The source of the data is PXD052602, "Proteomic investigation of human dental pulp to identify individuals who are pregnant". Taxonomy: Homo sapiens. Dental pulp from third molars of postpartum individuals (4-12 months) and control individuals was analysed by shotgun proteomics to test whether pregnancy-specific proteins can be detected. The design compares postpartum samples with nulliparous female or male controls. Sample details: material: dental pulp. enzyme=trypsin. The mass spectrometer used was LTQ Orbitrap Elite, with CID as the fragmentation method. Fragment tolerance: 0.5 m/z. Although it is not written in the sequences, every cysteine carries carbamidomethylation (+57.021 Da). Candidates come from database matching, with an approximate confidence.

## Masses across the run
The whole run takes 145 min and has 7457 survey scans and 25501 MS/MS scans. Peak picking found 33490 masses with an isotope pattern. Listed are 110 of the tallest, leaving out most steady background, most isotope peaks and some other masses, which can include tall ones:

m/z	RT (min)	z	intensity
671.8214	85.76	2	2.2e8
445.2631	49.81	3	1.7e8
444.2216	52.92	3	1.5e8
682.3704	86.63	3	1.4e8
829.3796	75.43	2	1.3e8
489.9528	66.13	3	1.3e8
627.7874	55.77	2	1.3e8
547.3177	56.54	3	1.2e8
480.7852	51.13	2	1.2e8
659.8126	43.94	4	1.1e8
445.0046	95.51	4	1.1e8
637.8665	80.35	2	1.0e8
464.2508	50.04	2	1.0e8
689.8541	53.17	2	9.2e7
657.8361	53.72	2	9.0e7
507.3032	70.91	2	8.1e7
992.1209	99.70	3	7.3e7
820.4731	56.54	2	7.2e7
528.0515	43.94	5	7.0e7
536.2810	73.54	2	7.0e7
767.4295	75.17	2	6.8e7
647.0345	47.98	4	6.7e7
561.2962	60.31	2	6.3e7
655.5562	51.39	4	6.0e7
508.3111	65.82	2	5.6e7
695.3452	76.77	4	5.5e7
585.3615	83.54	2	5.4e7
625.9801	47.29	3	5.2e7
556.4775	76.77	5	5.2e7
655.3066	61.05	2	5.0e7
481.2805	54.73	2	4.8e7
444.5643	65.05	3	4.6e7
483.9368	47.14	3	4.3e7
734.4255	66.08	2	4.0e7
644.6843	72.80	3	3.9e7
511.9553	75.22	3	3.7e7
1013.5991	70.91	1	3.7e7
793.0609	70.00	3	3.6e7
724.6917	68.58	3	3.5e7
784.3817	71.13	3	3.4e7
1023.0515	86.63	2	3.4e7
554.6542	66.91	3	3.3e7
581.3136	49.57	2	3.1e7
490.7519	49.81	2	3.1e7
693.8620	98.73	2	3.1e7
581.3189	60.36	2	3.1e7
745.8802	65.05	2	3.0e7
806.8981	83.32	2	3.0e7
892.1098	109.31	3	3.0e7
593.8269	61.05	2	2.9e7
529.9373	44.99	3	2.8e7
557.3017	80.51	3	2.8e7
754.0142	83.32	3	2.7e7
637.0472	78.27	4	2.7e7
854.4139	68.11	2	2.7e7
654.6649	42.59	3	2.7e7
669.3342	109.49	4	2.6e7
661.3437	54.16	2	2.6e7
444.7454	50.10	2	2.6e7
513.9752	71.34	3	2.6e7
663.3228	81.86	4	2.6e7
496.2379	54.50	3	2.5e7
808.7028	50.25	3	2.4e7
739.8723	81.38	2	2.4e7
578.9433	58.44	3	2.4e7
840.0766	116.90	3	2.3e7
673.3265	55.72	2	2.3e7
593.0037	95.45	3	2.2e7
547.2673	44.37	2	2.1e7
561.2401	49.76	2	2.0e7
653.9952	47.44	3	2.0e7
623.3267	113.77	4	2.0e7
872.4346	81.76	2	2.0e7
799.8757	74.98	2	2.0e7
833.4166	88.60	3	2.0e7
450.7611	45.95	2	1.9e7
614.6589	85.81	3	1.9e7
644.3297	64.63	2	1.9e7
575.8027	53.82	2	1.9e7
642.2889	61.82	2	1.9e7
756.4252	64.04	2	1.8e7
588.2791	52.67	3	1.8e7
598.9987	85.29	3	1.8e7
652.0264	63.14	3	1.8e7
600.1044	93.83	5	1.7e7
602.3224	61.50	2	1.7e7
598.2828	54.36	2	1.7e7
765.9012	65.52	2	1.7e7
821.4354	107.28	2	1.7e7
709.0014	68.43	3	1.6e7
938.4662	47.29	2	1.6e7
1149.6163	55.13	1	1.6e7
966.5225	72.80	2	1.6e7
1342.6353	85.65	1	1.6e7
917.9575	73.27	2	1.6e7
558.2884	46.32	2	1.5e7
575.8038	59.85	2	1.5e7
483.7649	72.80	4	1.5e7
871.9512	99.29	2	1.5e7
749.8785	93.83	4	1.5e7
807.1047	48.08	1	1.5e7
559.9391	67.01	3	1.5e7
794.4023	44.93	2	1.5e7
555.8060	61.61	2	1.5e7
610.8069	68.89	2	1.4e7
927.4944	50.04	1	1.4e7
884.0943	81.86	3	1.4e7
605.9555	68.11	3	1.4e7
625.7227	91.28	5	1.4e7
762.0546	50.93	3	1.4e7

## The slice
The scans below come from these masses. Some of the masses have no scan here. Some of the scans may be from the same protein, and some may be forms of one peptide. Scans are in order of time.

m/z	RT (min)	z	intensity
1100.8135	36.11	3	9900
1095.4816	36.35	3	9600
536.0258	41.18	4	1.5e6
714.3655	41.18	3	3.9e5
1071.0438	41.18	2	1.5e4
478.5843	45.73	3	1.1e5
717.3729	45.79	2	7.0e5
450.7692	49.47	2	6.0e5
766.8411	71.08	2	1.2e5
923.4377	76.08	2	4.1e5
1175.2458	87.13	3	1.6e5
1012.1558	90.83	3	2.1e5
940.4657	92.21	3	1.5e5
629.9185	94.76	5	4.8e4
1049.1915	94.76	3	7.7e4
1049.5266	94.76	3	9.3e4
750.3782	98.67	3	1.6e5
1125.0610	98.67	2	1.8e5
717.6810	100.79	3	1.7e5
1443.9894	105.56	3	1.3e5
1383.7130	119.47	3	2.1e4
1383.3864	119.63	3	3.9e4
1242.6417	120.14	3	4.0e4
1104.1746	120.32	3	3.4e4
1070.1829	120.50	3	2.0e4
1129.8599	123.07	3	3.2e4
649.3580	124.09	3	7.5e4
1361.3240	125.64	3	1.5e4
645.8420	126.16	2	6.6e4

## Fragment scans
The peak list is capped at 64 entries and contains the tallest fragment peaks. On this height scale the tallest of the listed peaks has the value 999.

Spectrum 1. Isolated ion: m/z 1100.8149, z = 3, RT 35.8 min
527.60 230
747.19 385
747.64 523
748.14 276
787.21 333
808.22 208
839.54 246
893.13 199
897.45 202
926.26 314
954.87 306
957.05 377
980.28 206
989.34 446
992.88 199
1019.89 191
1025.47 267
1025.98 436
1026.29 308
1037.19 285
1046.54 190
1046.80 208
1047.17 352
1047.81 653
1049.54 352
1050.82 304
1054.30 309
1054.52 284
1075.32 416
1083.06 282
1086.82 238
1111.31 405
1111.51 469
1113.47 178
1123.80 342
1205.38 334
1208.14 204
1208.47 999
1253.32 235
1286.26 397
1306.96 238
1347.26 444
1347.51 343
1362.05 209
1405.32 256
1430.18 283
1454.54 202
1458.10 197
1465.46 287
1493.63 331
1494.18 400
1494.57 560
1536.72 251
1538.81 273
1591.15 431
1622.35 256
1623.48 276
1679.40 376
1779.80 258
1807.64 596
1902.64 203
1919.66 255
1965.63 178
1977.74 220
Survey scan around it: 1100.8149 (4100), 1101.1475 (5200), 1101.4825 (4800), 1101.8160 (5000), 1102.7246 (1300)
Top hit: GPAGP(ox)P(ox)GGP(ox)GDKGDP(ox)GEDGQP(ox)GPDGPP(ox)GPAGTTGQR [long shot]; else GP(ox)AGPP(ox)GGP(ox)GDKGDP(ox)GEDGQP(ox)GPDGPP(ox)GPAGTTGQR [long shot]
Source protein: Collagen alpha-2(V) chain (COL5A2, P05997), if the peptide is right
What each peak is for the leading candidate:
1208.47  b14
1807.64  b20
1111.51  y12
989.34  b22^2
1025.98  y33^3
1075.32  b13-H2O
747.19  y16^2
1679.40  b19
1047.17  y22^2
1049.54  y34^3
1123.80  b25^2
787.21  y8
1493.63  y16
1054.30  y11
1622.35  y35^2
1086.82  b24-NH3^2 or b24-H2O^2
527.60  y11^2
1977.74  b22
980.28  b22-H2O^2
1902.64  b21-H2O
897.45  y19^2

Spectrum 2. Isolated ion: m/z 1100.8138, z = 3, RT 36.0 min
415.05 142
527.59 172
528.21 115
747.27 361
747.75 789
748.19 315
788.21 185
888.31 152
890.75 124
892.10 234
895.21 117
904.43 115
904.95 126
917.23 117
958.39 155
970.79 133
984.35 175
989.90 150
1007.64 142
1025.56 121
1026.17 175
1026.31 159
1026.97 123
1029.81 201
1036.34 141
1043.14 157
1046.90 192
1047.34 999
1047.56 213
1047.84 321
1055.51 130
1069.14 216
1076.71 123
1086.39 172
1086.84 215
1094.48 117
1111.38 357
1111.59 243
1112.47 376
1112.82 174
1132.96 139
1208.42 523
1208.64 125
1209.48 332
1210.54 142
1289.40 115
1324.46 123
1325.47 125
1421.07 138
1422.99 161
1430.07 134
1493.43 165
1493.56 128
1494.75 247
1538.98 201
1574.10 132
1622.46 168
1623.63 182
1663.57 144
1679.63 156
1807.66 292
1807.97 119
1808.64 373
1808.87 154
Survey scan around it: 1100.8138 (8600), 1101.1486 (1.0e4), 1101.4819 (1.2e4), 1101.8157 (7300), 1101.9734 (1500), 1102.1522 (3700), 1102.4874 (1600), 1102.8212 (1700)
Top hit: GPAGP(ox)P(ox)GGP(ox)GDKGDP(ox)GEDGQP(ox)GPDGPP(ox)GPAGTTGQR [long shot]
Source protein: Collagen alpha-2(V) chain (COL5A2, P05997), if the peptide is right
What each peak is:
1047.34  y22^2
747.75  y16^2
1208.42  b14
1111.38  y12
1807.66  b20
1086.39  b24-H2O^2
1622.46  b18 or y35^2
1493.43  y16
1679.63  b19
1036.34  b12
1132.96  y24^2
1421.07  b32^2
1574.10  y34^2
1094.48  y12-NH3
904.43  b20^2

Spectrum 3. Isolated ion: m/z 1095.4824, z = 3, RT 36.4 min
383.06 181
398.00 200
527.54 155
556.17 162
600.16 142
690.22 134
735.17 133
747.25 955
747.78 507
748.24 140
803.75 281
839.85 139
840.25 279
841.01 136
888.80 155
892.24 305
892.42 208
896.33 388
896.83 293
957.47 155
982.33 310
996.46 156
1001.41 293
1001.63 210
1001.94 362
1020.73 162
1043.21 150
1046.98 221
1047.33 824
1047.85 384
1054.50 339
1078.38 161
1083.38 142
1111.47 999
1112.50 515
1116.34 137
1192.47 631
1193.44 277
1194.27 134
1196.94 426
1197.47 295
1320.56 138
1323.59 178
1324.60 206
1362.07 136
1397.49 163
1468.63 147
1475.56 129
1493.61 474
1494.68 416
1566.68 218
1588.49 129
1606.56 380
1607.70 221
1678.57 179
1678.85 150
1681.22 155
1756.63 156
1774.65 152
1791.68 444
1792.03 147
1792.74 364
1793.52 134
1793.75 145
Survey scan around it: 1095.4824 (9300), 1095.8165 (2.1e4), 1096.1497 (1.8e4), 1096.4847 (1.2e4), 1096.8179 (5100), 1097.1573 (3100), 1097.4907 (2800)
Top hit: GPAGPP(ox)GGP(ox)GDKGDP(ox)GEDGQP(ox)GPDGPPGP(ox)AGTTGQR [long shot]; else GPAGP(ox)PGGP(ox)GDKGDP(ox)GEDGQP(ox)GPDGPP(ox)GPAGTTGQR [long shot]
Source protein: Collagen alpha-2(V) chain (COL5A2, P05997), if the peptide is right
What each peak is for the leading candidate:
1111.47  y12
747.25  y16^2
1047.33  y22^2
1192.47  b14
1112.50  y12 M+1
1493.61  y16
1791.68  b20
1196.94  y25^2
1494.68  y16 M+1
896.33  b20^2
1606.56  b18
1054.50  y11
892.24  b11
1001.41  y32^3
803.75  b18^2
840.25  y18^2
1193.44  b14 M+1
1607.70  b18 M+1
1324.60  b30-H2O^2
1678.57  y18
1323.59  y14
556.17  y12^2
1020.73  y33^3 or b23-H2O^2
1078.38  b24-H2O^2
888.80  y19-NH3^2 or y19-H2O^2
957.47  y10
1774.65  b20-NH3
1116.34  b25^2
1362.07  b31^2
690.22  y7
1475.56  y16-H2O

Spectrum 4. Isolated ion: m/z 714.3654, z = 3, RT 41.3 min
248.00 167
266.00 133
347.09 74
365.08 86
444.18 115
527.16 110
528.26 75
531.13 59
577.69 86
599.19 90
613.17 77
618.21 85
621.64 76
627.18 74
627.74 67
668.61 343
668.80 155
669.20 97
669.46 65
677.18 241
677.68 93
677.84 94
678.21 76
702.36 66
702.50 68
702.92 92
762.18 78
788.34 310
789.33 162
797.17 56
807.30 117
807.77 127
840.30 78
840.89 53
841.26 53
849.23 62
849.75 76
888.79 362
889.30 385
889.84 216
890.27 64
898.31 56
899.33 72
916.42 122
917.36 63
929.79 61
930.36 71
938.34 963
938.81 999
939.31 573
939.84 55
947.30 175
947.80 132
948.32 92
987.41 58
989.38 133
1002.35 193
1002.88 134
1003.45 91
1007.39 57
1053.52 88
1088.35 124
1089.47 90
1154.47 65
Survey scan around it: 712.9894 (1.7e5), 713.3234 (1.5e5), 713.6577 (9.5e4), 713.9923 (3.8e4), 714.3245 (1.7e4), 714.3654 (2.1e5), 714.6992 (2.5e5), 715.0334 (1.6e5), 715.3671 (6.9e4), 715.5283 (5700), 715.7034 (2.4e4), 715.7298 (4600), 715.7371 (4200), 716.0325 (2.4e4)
Top hit: HKVYACEVTHQGLSSPVTK [near certain]
Source protein: Immunoglobulin kappa light chain (P0DOX7) (or a close relative)
What each peak is:
938.81  y17^2
889.30  y16^2
668.61  y18^3 or b11-H2O^2
788.34  y8
677.18  b11^2
1002.35  y18^2
947.30  b17^2
248.00  y2
789.33  y8 M+1
266.00  b2
989.38  b18-NH3^2 or b18-H2O^2
807.77  y15^2
1088.35  b9
916.42  y9
444.18  y4
527.16  y10^2
599.19  b5
1089.47  b9 M+1
1053.52  y10
365.08  b3
577.69  y11^2
618.21  y6
840.30  b15-H2O^2
762.18  b13^2
613.17  b10^2
627.18  y12^2
1154.47  y11
917.36  y9 M+1
849.23  b15^2
531.13  y5
987.41  b8

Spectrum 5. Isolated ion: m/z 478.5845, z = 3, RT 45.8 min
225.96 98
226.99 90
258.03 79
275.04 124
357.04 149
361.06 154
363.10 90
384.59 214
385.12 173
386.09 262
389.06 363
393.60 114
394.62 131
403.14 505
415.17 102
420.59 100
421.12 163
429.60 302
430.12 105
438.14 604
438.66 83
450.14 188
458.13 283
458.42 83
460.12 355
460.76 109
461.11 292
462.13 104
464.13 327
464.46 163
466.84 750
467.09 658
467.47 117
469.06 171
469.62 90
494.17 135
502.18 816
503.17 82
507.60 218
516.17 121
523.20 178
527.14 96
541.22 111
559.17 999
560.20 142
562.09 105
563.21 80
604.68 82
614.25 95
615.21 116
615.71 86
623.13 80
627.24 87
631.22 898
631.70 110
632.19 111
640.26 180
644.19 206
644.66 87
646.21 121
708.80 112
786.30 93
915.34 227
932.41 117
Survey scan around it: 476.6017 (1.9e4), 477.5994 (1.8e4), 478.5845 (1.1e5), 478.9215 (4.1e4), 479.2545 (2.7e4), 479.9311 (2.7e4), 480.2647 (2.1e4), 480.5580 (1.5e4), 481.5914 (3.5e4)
Top hit: GPAYGLSR(cit)EVQQK [very likely]
Source protein: Transgelin-2 (TAGLN2, P37802)
What each peak is:
559.17  b6
631.22  y5
502.18  y4
466.84  b9^2
438.14  y7^2
403.14  y3
389.06  b4
644.19  b12^2
640.26  y11^2
523.20  y9^2
385.12  y3-H2O
361.06  a4
560.20  b6 M+1
394.62  y6^2
275.04  y2
646.21  b7
516.17  b10^2
932.41  b9
541.22  b6-H2O
225.96  b3
614.25  y5-NH3
604.68  y10^2
503.17  y4 M+1
258.03  y2-NH3

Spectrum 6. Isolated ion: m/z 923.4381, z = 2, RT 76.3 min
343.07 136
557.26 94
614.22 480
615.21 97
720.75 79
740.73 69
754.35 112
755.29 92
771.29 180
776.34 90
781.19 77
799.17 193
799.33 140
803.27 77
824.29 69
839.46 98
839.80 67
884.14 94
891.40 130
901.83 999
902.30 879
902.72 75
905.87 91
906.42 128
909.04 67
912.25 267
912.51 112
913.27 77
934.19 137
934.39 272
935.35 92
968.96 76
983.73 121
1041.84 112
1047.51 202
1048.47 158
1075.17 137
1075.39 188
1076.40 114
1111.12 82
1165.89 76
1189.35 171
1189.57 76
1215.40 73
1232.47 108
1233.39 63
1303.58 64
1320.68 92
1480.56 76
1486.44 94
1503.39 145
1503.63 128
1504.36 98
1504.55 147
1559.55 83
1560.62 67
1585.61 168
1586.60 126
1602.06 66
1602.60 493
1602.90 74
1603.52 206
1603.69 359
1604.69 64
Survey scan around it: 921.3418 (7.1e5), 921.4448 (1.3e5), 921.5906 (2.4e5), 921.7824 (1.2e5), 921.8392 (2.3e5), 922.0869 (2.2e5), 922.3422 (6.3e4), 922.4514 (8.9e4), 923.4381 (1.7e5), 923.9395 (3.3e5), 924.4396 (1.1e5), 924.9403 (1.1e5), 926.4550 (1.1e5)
Top hit: YMACCLLYR(cit)GDVVPK [very likely]
Source protein: Tubulin alpha-1A chain (TUBA1A, Q71U36) (or a close relative)
What each peak is:
1602.60  b13
614.22  y6
934.39  y8
912.25  b7
1047.51  y9
799.17  b6
1075.39  b8
771.29  y7
1585.61  b13-NH3
1048.47  y9 M+1
1503.39  b12
343.07  y3
1586.60  b13-NH3 M+1
1076.40  b8 M+1
754.35  y7-NH3
1232.47  b9
615.21  y6 M+1
557.26  y5
1486.44  b12-NH3
935.35  y8 M+1
1320.68  y11
776.34  y13^2
781.19  b6-H2O
1480.56  y12
1215.40  b9-NH3
740.73  y12^2
1303.58  y11-NH3
1233.39  b9 M+1

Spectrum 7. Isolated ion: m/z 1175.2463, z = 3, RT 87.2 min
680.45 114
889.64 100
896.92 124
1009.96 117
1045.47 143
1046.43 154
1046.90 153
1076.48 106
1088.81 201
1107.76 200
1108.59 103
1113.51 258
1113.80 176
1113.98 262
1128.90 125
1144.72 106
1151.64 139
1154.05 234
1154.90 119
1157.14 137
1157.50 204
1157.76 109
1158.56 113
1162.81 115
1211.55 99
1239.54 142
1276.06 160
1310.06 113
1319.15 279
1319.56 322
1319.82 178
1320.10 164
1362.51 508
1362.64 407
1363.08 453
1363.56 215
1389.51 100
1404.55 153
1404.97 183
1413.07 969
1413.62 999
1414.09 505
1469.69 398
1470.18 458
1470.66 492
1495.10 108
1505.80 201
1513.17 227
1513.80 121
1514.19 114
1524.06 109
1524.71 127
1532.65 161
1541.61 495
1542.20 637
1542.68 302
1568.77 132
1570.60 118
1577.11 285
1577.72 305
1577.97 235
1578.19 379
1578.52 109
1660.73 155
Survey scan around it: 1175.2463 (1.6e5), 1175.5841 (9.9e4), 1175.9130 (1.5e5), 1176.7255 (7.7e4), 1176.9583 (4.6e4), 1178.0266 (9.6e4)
Top hit: AIGQAGSLTSSEDTLTVVTADHSHVFTFGGYTPR at M+1 [near certain]
Source protein: Alkaline phosphatase, tissue-nonspecific isozyme (ALPL, P05186)
What each peak is:
1413.07  y26^2
1542.20  y29^2
1362.51  y25^2
1470.18  y27^2
1319.56  y24^2
1577.72  y30^2
1154.05  y21^2
1513.17  y28^2
1505.80  y13
1113.80  y32^3
1532.65  b16
1276.06  y23^2
1046.90  y19^2
1045.47  y9
1239.54  b25^2
896.92  y16^2
1009.96  b21^2
680.45  b8-H2O
1144.72  y10 or y21-H2O^2
1211.55  y22^2

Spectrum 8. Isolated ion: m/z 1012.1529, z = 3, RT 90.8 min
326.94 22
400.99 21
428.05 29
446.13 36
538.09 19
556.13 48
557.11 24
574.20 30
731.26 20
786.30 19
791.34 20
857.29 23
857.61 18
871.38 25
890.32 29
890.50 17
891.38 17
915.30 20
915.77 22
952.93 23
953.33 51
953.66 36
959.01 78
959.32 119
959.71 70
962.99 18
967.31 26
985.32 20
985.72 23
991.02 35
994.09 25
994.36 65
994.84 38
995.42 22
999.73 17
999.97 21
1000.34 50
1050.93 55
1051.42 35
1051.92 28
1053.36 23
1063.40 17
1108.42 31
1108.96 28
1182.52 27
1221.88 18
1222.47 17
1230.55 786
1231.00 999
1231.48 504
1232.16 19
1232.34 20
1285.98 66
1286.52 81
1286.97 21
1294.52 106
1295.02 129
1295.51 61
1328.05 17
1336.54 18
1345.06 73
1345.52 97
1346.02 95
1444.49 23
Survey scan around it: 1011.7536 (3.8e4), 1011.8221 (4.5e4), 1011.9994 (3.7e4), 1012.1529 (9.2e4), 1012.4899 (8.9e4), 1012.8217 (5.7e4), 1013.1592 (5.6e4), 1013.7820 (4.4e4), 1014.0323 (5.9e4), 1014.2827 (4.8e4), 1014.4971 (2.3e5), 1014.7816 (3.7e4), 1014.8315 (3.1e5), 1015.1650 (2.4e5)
Top hit: GTWTQPFDLASTREENFYVDETTVVK at M+1 [toss-up]; else GTWTQPFDLASTREEN(deam)FYVDETTVVK [long shot]
Source protein: Corticosteroid-binding globulin (SERPINA6, P08185), if the peptide is right
What each peak is for the leading candidate:
1231.00  y21^2
1294.52  b22^2 or y22^2
1345.52  y23^2 or b23^2
1286.52  b22-NH3^2 or y22-NH3^2
959.01  y16^2
1050.93  y18^2
991.02  b17^2
574.20  b5
890.50  y8

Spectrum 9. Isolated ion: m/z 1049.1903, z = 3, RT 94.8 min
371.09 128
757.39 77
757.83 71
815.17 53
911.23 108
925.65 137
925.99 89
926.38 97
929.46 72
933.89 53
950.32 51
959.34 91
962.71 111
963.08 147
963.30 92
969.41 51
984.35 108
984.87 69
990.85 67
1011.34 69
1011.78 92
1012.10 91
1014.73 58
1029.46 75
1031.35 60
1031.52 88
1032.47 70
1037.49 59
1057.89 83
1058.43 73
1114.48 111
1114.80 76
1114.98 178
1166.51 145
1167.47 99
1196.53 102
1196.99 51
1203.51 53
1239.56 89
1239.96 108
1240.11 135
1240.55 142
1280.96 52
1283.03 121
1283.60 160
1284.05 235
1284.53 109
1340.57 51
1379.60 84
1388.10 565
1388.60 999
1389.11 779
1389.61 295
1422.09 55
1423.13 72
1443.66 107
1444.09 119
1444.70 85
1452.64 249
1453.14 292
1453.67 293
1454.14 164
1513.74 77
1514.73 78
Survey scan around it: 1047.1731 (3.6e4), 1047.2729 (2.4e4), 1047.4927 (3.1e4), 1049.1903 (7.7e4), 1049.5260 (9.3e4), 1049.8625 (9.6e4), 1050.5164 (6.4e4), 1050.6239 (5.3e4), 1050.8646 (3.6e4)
Top hit: LKEPISSYIFFCFPHIHTIYYGEQR [near certain]
Source protein: Osteomodulin (OMD, Q99983)
What each peak is:
1388.60  y22^2
1453.14  y23^2
1114.98  y17^2
1283.60  y20^2
1166.51  y9
371.09  b3
911.23  y14^2
1239.96  y19^2
984.35  y15^2
1443.66  y23-H2O^2
1196.53  y18^2
1167.47  y9 M+1
1011.78  y24^3
1031.52  b9
1057.89  y16^2
1514.73  y12 M+1
1513.74  y12
757.39  y12^2
1029.46  y8
1032.47  b9 M+1
990.85  b16^2
1422.09  b23^2
933.89  b15^2
815.17  y6

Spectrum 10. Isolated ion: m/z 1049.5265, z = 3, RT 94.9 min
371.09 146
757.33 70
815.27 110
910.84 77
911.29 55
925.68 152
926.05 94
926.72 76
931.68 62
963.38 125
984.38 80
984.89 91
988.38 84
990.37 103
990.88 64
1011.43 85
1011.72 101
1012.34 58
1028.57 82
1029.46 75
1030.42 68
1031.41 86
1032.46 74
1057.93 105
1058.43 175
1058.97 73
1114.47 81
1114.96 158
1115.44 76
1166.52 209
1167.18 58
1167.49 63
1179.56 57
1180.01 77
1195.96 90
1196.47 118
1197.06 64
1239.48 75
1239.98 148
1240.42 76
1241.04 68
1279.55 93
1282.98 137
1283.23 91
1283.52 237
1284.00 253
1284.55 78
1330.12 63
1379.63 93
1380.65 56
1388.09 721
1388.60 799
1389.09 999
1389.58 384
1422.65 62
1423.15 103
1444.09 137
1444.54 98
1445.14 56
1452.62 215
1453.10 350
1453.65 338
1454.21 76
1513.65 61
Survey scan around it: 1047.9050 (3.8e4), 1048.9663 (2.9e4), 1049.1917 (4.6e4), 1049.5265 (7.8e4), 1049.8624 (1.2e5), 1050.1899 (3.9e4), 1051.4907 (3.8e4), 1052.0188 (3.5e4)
Top hit: LKEPISSYIFFCFPHIHTIYYGEQR at M+1 [near certain]
Source protein: Osteomodulin (OMD, Q99983)
What each peak is:
1388.60  y22^2
1453.10  y23^2
1283.52  y20^2
1166.52  y9
1058.43  y16^2
1114.96  y17^2
1239.98  y19^2
371.09  b3
1196.47  y18^2
815.27  y6
990.37  b16^2
1011.72  y24^3
926.05  y22^3
1279.55  y10
984.89  y15^2
1031.41  b9
910.84  y14^2
757.33  y12^2
1513.65  y12

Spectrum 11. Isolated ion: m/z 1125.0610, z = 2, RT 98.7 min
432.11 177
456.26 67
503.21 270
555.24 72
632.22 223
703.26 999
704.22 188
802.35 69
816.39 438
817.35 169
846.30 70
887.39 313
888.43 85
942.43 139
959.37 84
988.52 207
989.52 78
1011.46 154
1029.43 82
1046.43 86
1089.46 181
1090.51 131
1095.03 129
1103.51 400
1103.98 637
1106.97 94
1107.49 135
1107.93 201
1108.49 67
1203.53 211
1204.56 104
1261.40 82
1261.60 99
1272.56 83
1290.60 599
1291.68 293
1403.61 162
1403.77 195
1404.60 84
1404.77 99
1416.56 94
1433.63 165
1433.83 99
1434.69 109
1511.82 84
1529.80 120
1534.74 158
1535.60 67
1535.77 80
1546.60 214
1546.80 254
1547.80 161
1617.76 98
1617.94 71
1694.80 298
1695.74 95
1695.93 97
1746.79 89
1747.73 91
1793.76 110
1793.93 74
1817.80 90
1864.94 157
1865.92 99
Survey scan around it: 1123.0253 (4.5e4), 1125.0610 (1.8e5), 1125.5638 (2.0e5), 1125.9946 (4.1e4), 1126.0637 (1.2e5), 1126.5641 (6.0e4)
Top hit: VQR(cit)AVCMLSNTTAIAEAWAR [near certain]
Source protein: Tubulin alpha-1A chain (TUBA1A, Q71U36) (or a close relative)
What each peak is:
703.26  y6
1290.60  y12
816.39  y7
887.39  y8
1694.80  y15
1291.68  y12 M+1
503.21  y4
1546.80  b14
632.22  y5
1203.53  y11
988.52  y9
1403.77  y13
704.22  y6 M+1
1089.46  y10
432.11  y3
817.35  y7 M+1
1433.63  b13
1547.80  b14 M+1
1534.74  y14
1864.94  y17
1011.46  y18^2
942.43  b8-NH3
1090.51  y10 M+1
1793.76  y16
1204.56  y11 M+1
1261.60  b11
1865.92  y17 M+1
1617.76  b15
1695.74  y15 M+1
1416.56  b13-NH3
1747.73  b16 M+1
1817.80  b17
1746.79  b16
1046.43  b9
888.43  y8 M+1
959.37  b8
1404.60  y13 M+1
1272.56  y12-H2O
1029.43  b9-NH3
989.52  y9 M+1
555.24  b5
846.30  b7
1535.60  y14 M+1
456.26  b4

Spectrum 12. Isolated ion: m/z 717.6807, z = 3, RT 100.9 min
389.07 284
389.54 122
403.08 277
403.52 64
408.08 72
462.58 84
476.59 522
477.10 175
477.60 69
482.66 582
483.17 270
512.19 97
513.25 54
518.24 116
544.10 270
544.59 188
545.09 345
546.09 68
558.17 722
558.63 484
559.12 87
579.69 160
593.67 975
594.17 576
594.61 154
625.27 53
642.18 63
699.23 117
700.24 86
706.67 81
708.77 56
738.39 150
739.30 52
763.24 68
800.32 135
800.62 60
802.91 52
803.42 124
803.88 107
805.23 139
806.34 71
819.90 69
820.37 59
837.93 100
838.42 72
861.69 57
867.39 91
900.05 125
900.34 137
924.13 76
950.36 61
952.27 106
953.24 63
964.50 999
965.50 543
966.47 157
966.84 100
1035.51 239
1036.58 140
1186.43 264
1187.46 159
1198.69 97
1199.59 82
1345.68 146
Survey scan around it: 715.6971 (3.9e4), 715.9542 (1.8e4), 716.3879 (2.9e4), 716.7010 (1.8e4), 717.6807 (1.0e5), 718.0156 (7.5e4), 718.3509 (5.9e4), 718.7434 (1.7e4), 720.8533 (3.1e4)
Top hit: FPFHFVEVLACAGGCLNGR [toss-up]
Source protein: Nuclear prelamin A recognition factor (NARF, Q9UHQ1), if the peptide is right
What each peak is:
964.50  y9
482.66  y9^2
594.17  b10^2
965.50  y9 M+1
558.63  b9^2
403.08  y8^2
1035.51  y10
738.39  y14^2 or b13^2
1036.58  y10 M+1
518.24  y10^2
837.93  b15-H2O^2
802.91  y15-H2O^2

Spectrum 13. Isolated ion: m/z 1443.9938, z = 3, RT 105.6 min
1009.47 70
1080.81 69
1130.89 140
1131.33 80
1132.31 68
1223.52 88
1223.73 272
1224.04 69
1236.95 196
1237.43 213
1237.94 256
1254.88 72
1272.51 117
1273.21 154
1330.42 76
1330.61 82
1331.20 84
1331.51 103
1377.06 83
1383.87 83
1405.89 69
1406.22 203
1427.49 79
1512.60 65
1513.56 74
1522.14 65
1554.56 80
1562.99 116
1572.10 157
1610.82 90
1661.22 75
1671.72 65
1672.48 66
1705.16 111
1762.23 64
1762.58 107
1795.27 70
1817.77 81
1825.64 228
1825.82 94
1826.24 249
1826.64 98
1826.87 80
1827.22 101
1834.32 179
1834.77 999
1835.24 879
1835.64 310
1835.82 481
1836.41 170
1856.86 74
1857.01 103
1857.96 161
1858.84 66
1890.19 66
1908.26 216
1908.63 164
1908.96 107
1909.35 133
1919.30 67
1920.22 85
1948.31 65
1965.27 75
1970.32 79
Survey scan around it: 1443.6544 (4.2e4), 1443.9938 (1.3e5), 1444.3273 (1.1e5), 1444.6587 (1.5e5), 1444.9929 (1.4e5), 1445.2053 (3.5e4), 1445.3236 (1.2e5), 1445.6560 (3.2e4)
Top hit: DTANLFPQTSLTLHMWPDTEGTFN(deam)VECLTTDHYTGGMK [likely]; else DTANLFPQTSLTLHMWPDTEGTFNVECLTTDHYTGGMK at M+1 [long shot]
Source protein: Ceruloplasmin (CP, P00450), if the peptide is right
What each peak is for the leading candidate:
1834.77  y32^2
1237.94  y22^2
1908.26  y33^2
1572.10  y27^2
1857.01  b16
1825.82  y32-H2O^2
1610.82  b28^2
1223.52  y11
1330.61  y23^2
1661.22  b29^2
1513.56  y13 M+1
1009.47  y9
1405.89  y37^3
1919.30  b33^2
1512.60  y13
1671.72  y29^2

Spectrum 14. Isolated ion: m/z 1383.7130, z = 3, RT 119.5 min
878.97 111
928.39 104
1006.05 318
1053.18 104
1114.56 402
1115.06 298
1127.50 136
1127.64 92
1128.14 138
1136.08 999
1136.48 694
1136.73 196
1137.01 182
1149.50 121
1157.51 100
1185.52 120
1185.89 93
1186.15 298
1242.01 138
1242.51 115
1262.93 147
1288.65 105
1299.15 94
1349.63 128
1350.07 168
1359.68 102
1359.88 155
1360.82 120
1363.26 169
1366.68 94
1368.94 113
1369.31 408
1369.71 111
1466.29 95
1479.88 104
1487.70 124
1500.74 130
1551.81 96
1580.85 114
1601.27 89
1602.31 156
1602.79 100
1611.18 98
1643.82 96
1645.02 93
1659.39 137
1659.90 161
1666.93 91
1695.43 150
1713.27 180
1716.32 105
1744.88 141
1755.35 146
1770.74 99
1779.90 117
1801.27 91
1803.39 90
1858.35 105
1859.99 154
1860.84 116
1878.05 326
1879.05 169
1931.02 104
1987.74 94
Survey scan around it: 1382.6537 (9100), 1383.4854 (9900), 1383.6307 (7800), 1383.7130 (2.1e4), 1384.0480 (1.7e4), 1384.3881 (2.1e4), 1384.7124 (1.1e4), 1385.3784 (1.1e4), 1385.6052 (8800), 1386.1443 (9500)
Top hit: FDGALNVDLTEFQTN(deam)LVPYPRIHFPLATYAPVISAEK at M+1 [likely]; else FDGALNVDLTEFQ(deam)TNLVPYPRIHFPLATYAPVISAEK at M+1 [long shot]
Source protein: Tubulin alpha-1A chain (TUBA1A, Q71U36) (or a close relative)
What each peak is for the leading candidate:
1136.08  y20^2 or b30^3
1006.05  y18^2
1350.07  y24^2
1602.31  y28^2
1359.88  y13
1262.93  y12
1242.01  y22^2
1500.74  b26^2
1487.70  y26^2
1360.82  y13 M+1
1185.52  y21^2
1779.90  b16
1858.35  b33^2
1551.81  b14
1643.82  y15
1666.93  b15

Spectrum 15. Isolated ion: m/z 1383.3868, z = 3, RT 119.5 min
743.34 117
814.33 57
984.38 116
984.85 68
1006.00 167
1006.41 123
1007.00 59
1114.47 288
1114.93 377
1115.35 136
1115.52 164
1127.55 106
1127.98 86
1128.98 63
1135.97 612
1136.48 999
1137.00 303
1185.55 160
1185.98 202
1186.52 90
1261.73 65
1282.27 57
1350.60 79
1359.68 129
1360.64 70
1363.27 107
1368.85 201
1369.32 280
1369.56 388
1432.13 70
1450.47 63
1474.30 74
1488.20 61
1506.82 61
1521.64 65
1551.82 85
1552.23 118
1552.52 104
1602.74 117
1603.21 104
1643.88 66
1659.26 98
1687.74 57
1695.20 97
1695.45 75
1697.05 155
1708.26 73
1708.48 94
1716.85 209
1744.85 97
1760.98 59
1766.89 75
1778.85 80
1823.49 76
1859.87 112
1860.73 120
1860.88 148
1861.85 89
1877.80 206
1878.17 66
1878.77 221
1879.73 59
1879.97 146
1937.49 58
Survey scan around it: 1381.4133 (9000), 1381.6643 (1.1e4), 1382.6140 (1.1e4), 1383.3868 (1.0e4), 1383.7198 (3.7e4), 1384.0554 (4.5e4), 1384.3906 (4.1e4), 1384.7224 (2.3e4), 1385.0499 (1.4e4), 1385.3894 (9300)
Top hit: FDGALNVDLTEFQTNLVPYPR(cit)IHFPLATYAPVISAEK [long shot]
Source protein: Tubulin alpha-1A chain (TUBA1A, Q71U36) (or a close relative), if the peptide is right
What each peak is:
1136.48  y20^2
1716.85  y30^2
1877.80  b17
1185.98  y21^2
1006.00  y18^2
1860.88  b17-NH3
1359.68  y13
1860.73  b17-H2O M+1
1552.23  y27^2
743.34  y7
1602.74  y28^2
1859.87  b17-H2O
1861.85  b17-NH3 M+1
1778.85  b16
1360.64  y13 M+1
1643.88  y15
1450.47  b13
1506.82  y14

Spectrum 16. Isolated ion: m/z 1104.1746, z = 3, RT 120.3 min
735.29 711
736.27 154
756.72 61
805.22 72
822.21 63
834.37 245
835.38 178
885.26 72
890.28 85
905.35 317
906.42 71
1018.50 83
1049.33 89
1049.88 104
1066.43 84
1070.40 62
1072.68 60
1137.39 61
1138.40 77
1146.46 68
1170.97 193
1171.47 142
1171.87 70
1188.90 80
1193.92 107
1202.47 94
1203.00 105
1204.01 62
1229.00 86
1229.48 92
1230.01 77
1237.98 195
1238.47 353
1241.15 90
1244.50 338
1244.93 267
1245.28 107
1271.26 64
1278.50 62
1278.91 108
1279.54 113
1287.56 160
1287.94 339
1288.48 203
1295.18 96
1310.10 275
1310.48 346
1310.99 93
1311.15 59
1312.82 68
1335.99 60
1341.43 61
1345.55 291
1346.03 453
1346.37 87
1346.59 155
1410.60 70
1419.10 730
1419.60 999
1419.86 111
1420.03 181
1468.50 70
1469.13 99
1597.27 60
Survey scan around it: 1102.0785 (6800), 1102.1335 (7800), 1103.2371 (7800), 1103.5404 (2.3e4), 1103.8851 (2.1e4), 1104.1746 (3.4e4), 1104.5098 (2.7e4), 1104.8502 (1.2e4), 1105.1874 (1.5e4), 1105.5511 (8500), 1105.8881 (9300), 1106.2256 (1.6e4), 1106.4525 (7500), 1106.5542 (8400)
Top hit: ATSNVFAMFDQSQ(deam)IQEFKEAFNMIDQNR [long shot]; else ATSNVFAMFDQ(deam)SQIQEFKEAFNMIDQNR [long shot]; else ATSN(deam)VFAMFDQSQIQEFKEAFNMIDQNR [long shot]; else ATSNVFAMFDQSQIQ(deam)EFKEAFNMIDQNR [long shot]
Source protein: Myosin regulatory light chain 12A (MYL12A, P19105) (or a close relative)
What each peak is for the leading candidate:
1419.60  y23^2
1346.03  y22^2
1310.48  y21^2
1244.93  y20^2
1171.47  y19^2
1049.88  y17^2
1469.13  y24^2
890.28  y7
1066.43  b10-H2O
822.21  b8
1137.39  b20^2

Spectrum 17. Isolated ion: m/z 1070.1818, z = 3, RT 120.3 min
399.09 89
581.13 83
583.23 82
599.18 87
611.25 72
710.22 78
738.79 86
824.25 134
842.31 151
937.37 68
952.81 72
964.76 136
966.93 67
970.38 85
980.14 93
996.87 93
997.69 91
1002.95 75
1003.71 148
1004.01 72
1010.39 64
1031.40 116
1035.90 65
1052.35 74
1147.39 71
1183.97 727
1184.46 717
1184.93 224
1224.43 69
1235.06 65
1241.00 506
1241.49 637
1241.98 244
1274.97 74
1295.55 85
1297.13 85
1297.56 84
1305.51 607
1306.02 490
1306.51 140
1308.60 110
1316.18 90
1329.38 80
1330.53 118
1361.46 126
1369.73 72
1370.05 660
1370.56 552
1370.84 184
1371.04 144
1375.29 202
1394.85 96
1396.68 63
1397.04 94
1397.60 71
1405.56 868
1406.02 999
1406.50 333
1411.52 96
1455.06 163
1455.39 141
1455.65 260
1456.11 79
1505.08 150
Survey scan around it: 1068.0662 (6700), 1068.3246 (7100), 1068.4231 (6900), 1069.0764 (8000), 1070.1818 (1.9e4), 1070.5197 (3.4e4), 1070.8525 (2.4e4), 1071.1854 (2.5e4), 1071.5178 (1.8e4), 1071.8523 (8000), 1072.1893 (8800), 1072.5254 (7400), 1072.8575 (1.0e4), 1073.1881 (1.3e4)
Top hit: VTVVAEENPFSMAMLLSEECFILDHGAAK [very likely]
Source protein: Scinderin (SCIN, Q9Y6U3)
What each peak is:
1406.02  y25^2
1183.97  y21^2
1370.05  y24^2
1241.49  y22^2
1305.51  y23^2
1455.65  y26^2
842.31  b8
1505.08  y27^2
1003.71  y27^3
824.25  y8
399.09  b4
599.18  b6
738.79  y13^2
970.38  y26^3
1297.13  b23-H2O^2 or y23-NH3^2
581.13  b6-H2O or y6-NH3
710.22  b7-H2O
952.81  y17^2
937.37  y25^3
1396.68  y25-H2O^2

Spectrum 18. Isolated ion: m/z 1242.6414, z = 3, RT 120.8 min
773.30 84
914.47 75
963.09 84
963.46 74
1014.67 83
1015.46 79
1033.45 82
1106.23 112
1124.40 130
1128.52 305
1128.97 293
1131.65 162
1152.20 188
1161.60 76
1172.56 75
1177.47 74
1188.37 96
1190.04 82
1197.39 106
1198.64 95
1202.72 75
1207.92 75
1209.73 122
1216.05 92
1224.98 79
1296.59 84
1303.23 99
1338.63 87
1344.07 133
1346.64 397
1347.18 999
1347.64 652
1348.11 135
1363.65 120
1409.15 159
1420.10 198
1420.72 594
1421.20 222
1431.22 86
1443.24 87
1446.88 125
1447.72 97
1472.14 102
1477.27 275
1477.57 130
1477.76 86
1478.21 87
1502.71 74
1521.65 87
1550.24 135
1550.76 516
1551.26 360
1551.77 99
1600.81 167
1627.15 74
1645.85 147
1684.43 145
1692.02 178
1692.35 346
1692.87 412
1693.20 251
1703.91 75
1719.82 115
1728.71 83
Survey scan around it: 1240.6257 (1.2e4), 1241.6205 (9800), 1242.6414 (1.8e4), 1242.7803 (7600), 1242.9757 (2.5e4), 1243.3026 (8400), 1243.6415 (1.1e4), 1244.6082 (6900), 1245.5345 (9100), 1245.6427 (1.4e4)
Top hit: TVAAPSVFIFPPSDEQLKSGTASVVCLLN(deam)NFYPR [long shot]; else TVAAPSVFIFPPSDEQLKSGTASVVCLLNN(deam)FYPR [long shot]; else TVAAPSVFIFPPSDEQLKSGTASVVCLLNNFYPR(cit) [long shot]; else TVAAPSVFIFPPSDEQLKSGTASVVCLLNNFYPR at M+1 [long shot]
Source protein: Immunoglobulin kappa light chain (P0DOX7) (or a close relative), if the peptide is right
What each peak is for the leading candidate:
1347.18  y24^2
1420.72  y25^2
1550.76  y27^2
1692.35  y30^2
1128.52  y30^3
1477.27  y26^2
1209.73  b12-H2O
1197.39  y9
1216.05  b24^2
1296.59  y10
773.30  b8
1033.45  b10

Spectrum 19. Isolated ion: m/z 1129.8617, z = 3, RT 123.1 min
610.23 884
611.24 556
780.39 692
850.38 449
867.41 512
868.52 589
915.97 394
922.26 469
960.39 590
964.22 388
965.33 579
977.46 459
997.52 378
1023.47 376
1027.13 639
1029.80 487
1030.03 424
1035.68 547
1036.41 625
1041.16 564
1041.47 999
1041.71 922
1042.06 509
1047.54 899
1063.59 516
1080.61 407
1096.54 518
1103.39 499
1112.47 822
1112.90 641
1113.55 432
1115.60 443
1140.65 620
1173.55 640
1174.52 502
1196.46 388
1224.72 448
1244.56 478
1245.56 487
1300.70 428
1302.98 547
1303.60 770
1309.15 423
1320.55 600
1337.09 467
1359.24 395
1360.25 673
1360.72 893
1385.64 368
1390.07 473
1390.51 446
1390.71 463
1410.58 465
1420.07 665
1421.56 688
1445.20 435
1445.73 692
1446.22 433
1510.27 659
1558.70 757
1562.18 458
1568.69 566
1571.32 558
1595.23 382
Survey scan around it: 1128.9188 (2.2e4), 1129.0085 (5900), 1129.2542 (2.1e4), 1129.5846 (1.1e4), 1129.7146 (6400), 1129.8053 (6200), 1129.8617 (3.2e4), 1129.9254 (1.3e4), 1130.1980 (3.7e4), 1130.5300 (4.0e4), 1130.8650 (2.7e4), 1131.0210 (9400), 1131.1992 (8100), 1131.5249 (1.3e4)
Top hit: TFPGFFSPMLGEFVSETESR(cit)GSESGIFTNTK [long shot]; else TFPGFFSPMLGEFVSETESRGSESGIFTN(deam)TK [long shot]
Source protein: Fibrinogen alpha chain (FGA, P02671), if the peptide is right
What each peak is for the leading candidate:
610.23  y5
780.39  y7
1420.07  y26^2
1140.65  y11
965.33  y18^2
1302.98  y24^2
867.41  y8
1103.39  y20^2
1390.07  b26^2
915.97  y17^2
1196.46  b22^2

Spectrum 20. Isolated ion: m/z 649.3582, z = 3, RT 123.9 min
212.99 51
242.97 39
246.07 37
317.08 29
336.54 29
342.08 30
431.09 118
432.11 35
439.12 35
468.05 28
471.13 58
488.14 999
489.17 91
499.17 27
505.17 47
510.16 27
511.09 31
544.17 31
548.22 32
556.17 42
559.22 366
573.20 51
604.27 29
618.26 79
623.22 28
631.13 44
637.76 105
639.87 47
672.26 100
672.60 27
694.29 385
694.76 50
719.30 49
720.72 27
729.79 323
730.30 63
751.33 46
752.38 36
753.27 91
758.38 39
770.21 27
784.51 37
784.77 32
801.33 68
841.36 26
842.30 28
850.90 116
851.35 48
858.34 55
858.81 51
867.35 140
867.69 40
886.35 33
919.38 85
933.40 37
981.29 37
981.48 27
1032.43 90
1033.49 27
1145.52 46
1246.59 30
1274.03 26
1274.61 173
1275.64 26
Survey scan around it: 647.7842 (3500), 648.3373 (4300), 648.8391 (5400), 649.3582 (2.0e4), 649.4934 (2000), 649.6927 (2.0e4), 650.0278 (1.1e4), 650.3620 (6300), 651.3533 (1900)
Top hit: EIGTSDKEILTSRIIDR [toss-up]
Source protein: Polyribonucleotide nucleotidyltransferase 1, mitochondrial (PNPT1, Q8TCS8), if the peptide is right
What each peak is:
488.14  b5
729.79  y12^2
1274.61  b12
431.09  b8^2 or y7^2
637.76  b12^2
672.26  y5
489.17  b5 M+1
242.97  b2
499.17  y4-NH3
1275.64  b12 M+1

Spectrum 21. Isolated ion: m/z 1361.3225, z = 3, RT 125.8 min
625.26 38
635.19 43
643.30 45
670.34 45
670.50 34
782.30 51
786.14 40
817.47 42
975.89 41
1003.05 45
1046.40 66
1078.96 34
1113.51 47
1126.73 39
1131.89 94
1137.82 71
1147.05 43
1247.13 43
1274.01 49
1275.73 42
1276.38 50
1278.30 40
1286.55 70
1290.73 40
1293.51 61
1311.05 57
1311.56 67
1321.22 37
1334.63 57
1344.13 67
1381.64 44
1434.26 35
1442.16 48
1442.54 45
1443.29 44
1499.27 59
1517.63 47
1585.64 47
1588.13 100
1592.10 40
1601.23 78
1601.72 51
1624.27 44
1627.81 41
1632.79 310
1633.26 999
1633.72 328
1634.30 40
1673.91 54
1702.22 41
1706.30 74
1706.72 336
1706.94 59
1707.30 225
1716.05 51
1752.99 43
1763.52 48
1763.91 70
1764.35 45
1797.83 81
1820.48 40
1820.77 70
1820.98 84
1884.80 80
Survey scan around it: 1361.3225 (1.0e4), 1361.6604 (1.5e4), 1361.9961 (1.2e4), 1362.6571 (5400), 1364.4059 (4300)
Top hit: IDTINLFPATLFDAYMVAQ(deam)NP(ox)GEWMLSCQNLNHLK [toss-up]; else IDTINLFPATLFDAYMVAQNPGEWM(ox)LSCQNLN(deam)HLK [long shot]; else IDTINLFPATLFDAYMVAQN(deam)PGEWM(ox)LSCQNLNHLK [long shot]; else IDTINLFPATLFDAYMVAQ(deam)NPGEWM(ox)LSCQNLNHLK [long shot]
Source protein: Ceruloplasmin (CP, P00450), if the peptide is right
What each peak is for the leading candidate:
1633.26  y28^2
1706.72  y29^2
1311.05  y22^2
1763.52  y30^2
1442.16  y24^2
1113.51  y9
670.34  b6
817.47  b7
1275.73  y21^2
1820.48  y31^2
1078.96  y18^2

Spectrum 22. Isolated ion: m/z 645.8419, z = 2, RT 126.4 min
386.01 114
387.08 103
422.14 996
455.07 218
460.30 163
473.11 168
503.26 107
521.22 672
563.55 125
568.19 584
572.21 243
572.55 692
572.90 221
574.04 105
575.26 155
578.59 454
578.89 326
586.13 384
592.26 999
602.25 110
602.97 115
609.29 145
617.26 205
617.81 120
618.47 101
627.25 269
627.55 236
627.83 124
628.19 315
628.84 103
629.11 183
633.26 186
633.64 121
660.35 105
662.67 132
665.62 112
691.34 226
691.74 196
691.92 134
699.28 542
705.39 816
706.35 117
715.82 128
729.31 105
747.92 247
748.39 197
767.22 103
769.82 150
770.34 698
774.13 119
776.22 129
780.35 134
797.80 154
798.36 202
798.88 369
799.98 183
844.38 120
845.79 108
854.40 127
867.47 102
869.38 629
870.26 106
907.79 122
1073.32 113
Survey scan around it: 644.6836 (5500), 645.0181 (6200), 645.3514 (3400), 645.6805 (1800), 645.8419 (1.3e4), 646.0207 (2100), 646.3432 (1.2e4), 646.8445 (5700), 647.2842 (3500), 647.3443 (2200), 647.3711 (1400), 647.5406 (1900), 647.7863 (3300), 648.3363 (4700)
Top hit: not identified

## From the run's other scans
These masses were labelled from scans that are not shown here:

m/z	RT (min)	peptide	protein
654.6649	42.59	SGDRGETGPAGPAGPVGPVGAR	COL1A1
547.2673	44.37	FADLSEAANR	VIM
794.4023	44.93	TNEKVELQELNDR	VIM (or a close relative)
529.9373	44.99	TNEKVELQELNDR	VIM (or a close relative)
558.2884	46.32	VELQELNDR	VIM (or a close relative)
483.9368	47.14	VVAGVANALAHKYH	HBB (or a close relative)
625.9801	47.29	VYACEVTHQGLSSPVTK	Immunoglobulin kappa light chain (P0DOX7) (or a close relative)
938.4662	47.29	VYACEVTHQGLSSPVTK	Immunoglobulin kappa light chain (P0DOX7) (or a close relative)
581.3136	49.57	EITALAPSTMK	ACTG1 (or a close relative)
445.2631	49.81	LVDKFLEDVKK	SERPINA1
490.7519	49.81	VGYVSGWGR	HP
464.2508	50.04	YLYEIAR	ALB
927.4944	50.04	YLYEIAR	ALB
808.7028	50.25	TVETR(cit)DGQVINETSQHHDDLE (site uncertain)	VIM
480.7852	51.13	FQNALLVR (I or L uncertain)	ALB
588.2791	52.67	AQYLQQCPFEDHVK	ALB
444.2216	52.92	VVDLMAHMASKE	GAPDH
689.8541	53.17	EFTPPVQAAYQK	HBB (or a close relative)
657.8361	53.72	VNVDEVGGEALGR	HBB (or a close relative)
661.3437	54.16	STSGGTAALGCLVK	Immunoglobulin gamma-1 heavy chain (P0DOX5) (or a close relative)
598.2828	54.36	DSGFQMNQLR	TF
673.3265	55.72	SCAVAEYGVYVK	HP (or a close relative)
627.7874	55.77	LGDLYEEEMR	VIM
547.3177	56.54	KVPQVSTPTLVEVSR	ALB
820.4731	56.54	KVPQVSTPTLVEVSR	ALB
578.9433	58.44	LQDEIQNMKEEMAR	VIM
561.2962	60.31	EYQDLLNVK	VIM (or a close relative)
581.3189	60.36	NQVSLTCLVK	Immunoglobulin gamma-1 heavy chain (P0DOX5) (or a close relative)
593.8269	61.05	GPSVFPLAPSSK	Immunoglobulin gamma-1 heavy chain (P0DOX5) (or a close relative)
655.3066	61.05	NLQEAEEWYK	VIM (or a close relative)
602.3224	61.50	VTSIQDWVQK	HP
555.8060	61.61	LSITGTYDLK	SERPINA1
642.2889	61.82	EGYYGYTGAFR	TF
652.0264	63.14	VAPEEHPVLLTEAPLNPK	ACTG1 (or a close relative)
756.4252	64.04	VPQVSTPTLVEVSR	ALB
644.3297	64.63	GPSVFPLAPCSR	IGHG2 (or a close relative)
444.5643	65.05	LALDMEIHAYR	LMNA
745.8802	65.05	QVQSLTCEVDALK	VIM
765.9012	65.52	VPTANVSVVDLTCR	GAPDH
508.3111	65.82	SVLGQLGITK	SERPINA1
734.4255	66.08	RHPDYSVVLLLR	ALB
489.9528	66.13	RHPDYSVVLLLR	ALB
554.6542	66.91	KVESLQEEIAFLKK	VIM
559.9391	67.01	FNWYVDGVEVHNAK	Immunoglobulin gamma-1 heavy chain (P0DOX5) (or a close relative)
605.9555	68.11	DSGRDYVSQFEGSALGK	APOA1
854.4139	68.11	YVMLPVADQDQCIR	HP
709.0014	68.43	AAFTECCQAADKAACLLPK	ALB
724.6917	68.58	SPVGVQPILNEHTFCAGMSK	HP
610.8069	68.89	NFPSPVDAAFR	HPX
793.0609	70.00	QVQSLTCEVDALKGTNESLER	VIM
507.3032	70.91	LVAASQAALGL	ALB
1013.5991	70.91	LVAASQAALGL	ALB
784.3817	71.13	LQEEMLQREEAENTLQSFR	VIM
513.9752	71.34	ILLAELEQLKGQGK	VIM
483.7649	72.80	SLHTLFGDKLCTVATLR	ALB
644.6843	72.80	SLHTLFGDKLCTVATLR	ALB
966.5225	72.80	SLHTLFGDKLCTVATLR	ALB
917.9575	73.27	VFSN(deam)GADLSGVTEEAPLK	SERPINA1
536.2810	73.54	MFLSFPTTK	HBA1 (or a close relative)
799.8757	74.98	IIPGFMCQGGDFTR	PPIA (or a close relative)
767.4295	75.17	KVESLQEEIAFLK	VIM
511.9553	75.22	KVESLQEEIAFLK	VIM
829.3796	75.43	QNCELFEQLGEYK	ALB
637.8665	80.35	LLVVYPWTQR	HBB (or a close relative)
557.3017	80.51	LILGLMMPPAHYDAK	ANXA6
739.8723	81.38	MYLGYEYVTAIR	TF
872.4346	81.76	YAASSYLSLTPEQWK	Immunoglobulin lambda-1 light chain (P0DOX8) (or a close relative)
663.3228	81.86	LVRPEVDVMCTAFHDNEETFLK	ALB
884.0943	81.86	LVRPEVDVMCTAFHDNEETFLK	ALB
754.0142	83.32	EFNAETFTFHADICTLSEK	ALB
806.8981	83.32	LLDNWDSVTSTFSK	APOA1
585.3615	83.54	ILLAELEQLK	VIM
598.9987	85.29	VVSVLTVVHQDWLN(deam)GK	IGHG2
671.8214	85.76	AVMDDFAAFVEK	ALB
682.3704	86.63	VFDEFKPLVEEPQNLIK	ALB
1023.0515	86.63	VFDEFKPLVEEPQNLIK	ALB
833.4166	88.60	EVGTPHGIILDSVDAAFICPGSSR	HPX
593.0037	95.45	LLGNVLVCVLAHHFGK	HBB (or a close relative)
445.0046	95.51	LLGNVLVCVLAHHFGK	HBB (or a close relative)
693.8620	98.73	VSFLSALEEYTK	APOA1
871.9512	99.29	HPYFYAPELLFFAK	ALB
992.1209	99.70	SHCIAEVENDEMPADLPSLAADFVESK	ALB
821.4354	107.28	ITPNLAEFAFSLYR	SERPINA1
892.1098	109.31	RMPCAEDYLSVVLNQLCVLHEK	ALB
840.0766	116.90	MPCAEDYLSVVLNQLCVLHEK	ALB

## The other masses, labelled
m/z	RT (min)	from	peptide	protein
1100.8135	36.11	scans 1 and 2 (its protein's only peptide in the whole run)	GPAGP(ox)P(ox)GGP(ox)GDKGDP(ox)GEDGQP(ox)GPDGPP(ox)GPAGTTGQR (only a guess)	COL5A2, if the peptide is right (rests on one peptide)
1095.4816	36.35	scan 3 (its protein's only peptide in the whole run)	GPAGPP(ox)GGP(ox)GDKGDP(ox)GEDGQP(ox)GPDGPPGP(ox)AGTTGQR (only a guess)	COL5A2, if the peptide is right (rests on one peptide)
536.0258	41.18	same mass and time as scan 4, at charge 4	HKVYACEVTHQGLSSPVTK	Immunoglobulin kappa light chain (P0DOX7) (or a close relative)
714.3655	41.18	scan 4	HKVYACEVTHQGLSSPVTK	Immunoglobulin kappa light chain (P0DOX7) (or a close relative)
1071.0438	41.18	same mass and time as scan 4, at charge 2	HKVYACEVTHQGLSSPVTK	Immunoglobulin kappa light chain (P0DOX7) (or a close relative)
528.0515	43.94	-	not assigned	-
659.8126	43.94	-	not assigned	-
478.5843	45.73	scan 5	GPAYGLSR(cit)EVQQK	TAGLN2
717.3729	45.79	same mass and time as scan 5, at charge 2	GPAYGLSR(cit)EVQQK	TAGLN2
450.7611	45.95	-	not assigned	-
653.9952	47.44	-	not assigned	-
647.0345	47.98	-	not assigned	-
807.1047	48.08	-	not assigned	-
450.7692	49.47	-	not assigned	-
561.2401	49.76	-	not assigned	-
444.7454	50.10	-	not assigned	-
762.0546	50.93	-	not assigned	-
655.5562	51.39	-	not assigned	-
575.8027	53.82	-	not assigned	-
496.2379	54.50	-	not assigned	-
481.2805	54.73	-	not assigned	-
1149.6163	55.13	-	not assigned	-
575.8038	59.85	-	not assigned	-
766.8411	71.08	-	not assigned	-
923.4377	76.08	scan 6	YMACCLLYR(cit)GDVVPK	TUBA1A (or a close relative)
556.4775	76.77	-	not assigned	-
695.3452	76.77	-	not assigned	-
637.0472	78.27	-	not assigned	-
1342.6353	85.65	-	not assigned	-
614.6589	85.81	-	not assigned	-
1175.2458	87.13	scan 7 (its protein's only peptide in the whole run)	AIGQAGSLTSSEDTLTVVTADHSHVFTFGGYTPR at M+1	ALPL (rests on one peptide)
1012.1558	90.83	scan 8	GTWTQPFDLASTREENFYVDETTVVK at M+1 (only a guess)	SERPINA6, if the peptide is right
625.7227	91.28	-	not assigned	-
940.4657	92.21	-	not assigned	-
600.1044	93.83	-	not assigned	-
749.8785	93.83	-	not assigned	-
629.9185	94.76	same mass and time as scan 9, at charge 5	LKEPISSYIFFCFPHIHTIYYGEQR	OMD
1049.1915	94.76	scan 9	LKEPISSYIFFCFPHIHTIYYGEQR	OMD
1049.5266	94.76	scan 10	LKEPISSYIFFCFPHIHTIYYGEQR at M+1	OMD
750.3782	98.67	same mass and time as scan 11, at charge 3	VQR(cit)AVCMLSNTTAIAEAWAR	TUBA1A (or a close relative)
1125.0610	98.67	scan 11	VQR(cit)AVCMLSNTTAIAEAWAR	TUBA1A (or a close relative)
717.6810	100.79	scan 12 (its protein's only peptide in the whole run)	FPFHFVEVLACAGGCLNGR (uncertain)	NARF, if the peptide is right (rests on one peptide)
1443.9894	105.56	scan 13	DTANLFPQTSLTLHMWPDTEGTFN(deam)VECLTTDHYTGGMK (uncertain)	CP, if the peptide is right
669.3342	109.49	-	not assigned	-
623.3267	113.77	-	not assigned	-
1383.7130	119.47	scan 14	FDGALNVDLTEFQTN(deam)LVPYPRIHFPLATYAPVISAEK at M+1 (uncertain)	TUBA1A (or a close relative)
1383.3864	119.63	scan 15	FDGALNVDLTEFQTNLVPYPR(cit)IHFPLATYAPVISAEK (only a guess)	TUBA1A (or a close relative), if the peptide is right
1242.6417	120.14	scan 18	TVAAPSVFIFPPSDEQLKSGTASVVCLLN(deam)NFYPR (only a guess)	Immunoglobulin kappa light chain (P0DOX7) (or a close relative), if the peptide is right
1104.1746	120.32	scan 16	ATSNVFAMFDQSQ(deam)IQEFKEAFNMIDQNR (site uncertain)	MYL12A (or a close relative)
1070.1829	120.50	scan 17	VTVVAEENPFSMAMLLSEECFILDHGAAK	SCIN
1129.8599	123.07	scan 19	TFPGFFSPMLGEFVSETESR(cit)GSESGIFTNTK (only a guess)	FGA, if the peptide is right
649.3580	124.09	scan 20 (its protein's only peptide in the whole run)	EIGTSDKEILTSRIIDR (uncertain)	PNPT1, if the peptide is right (rests on one peptide)
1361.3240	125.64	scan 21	IDTINLFPATLFDAYMVAQ(deam)NP(ox)GEWMLSCQNLNHLK (uncertain)	CP, if the peptide is right
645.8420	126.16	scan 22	not assigned	-

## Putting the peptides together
- Scans 6, 11 and 14: 3 peptides of Tubulin alpha-1A chain (TUBA1A, Q71U36). These scans cover residues 244-280, 312-326 and 371-390 of its 451 residues. Each could also come from a close relative. Scan 15 may belong here too.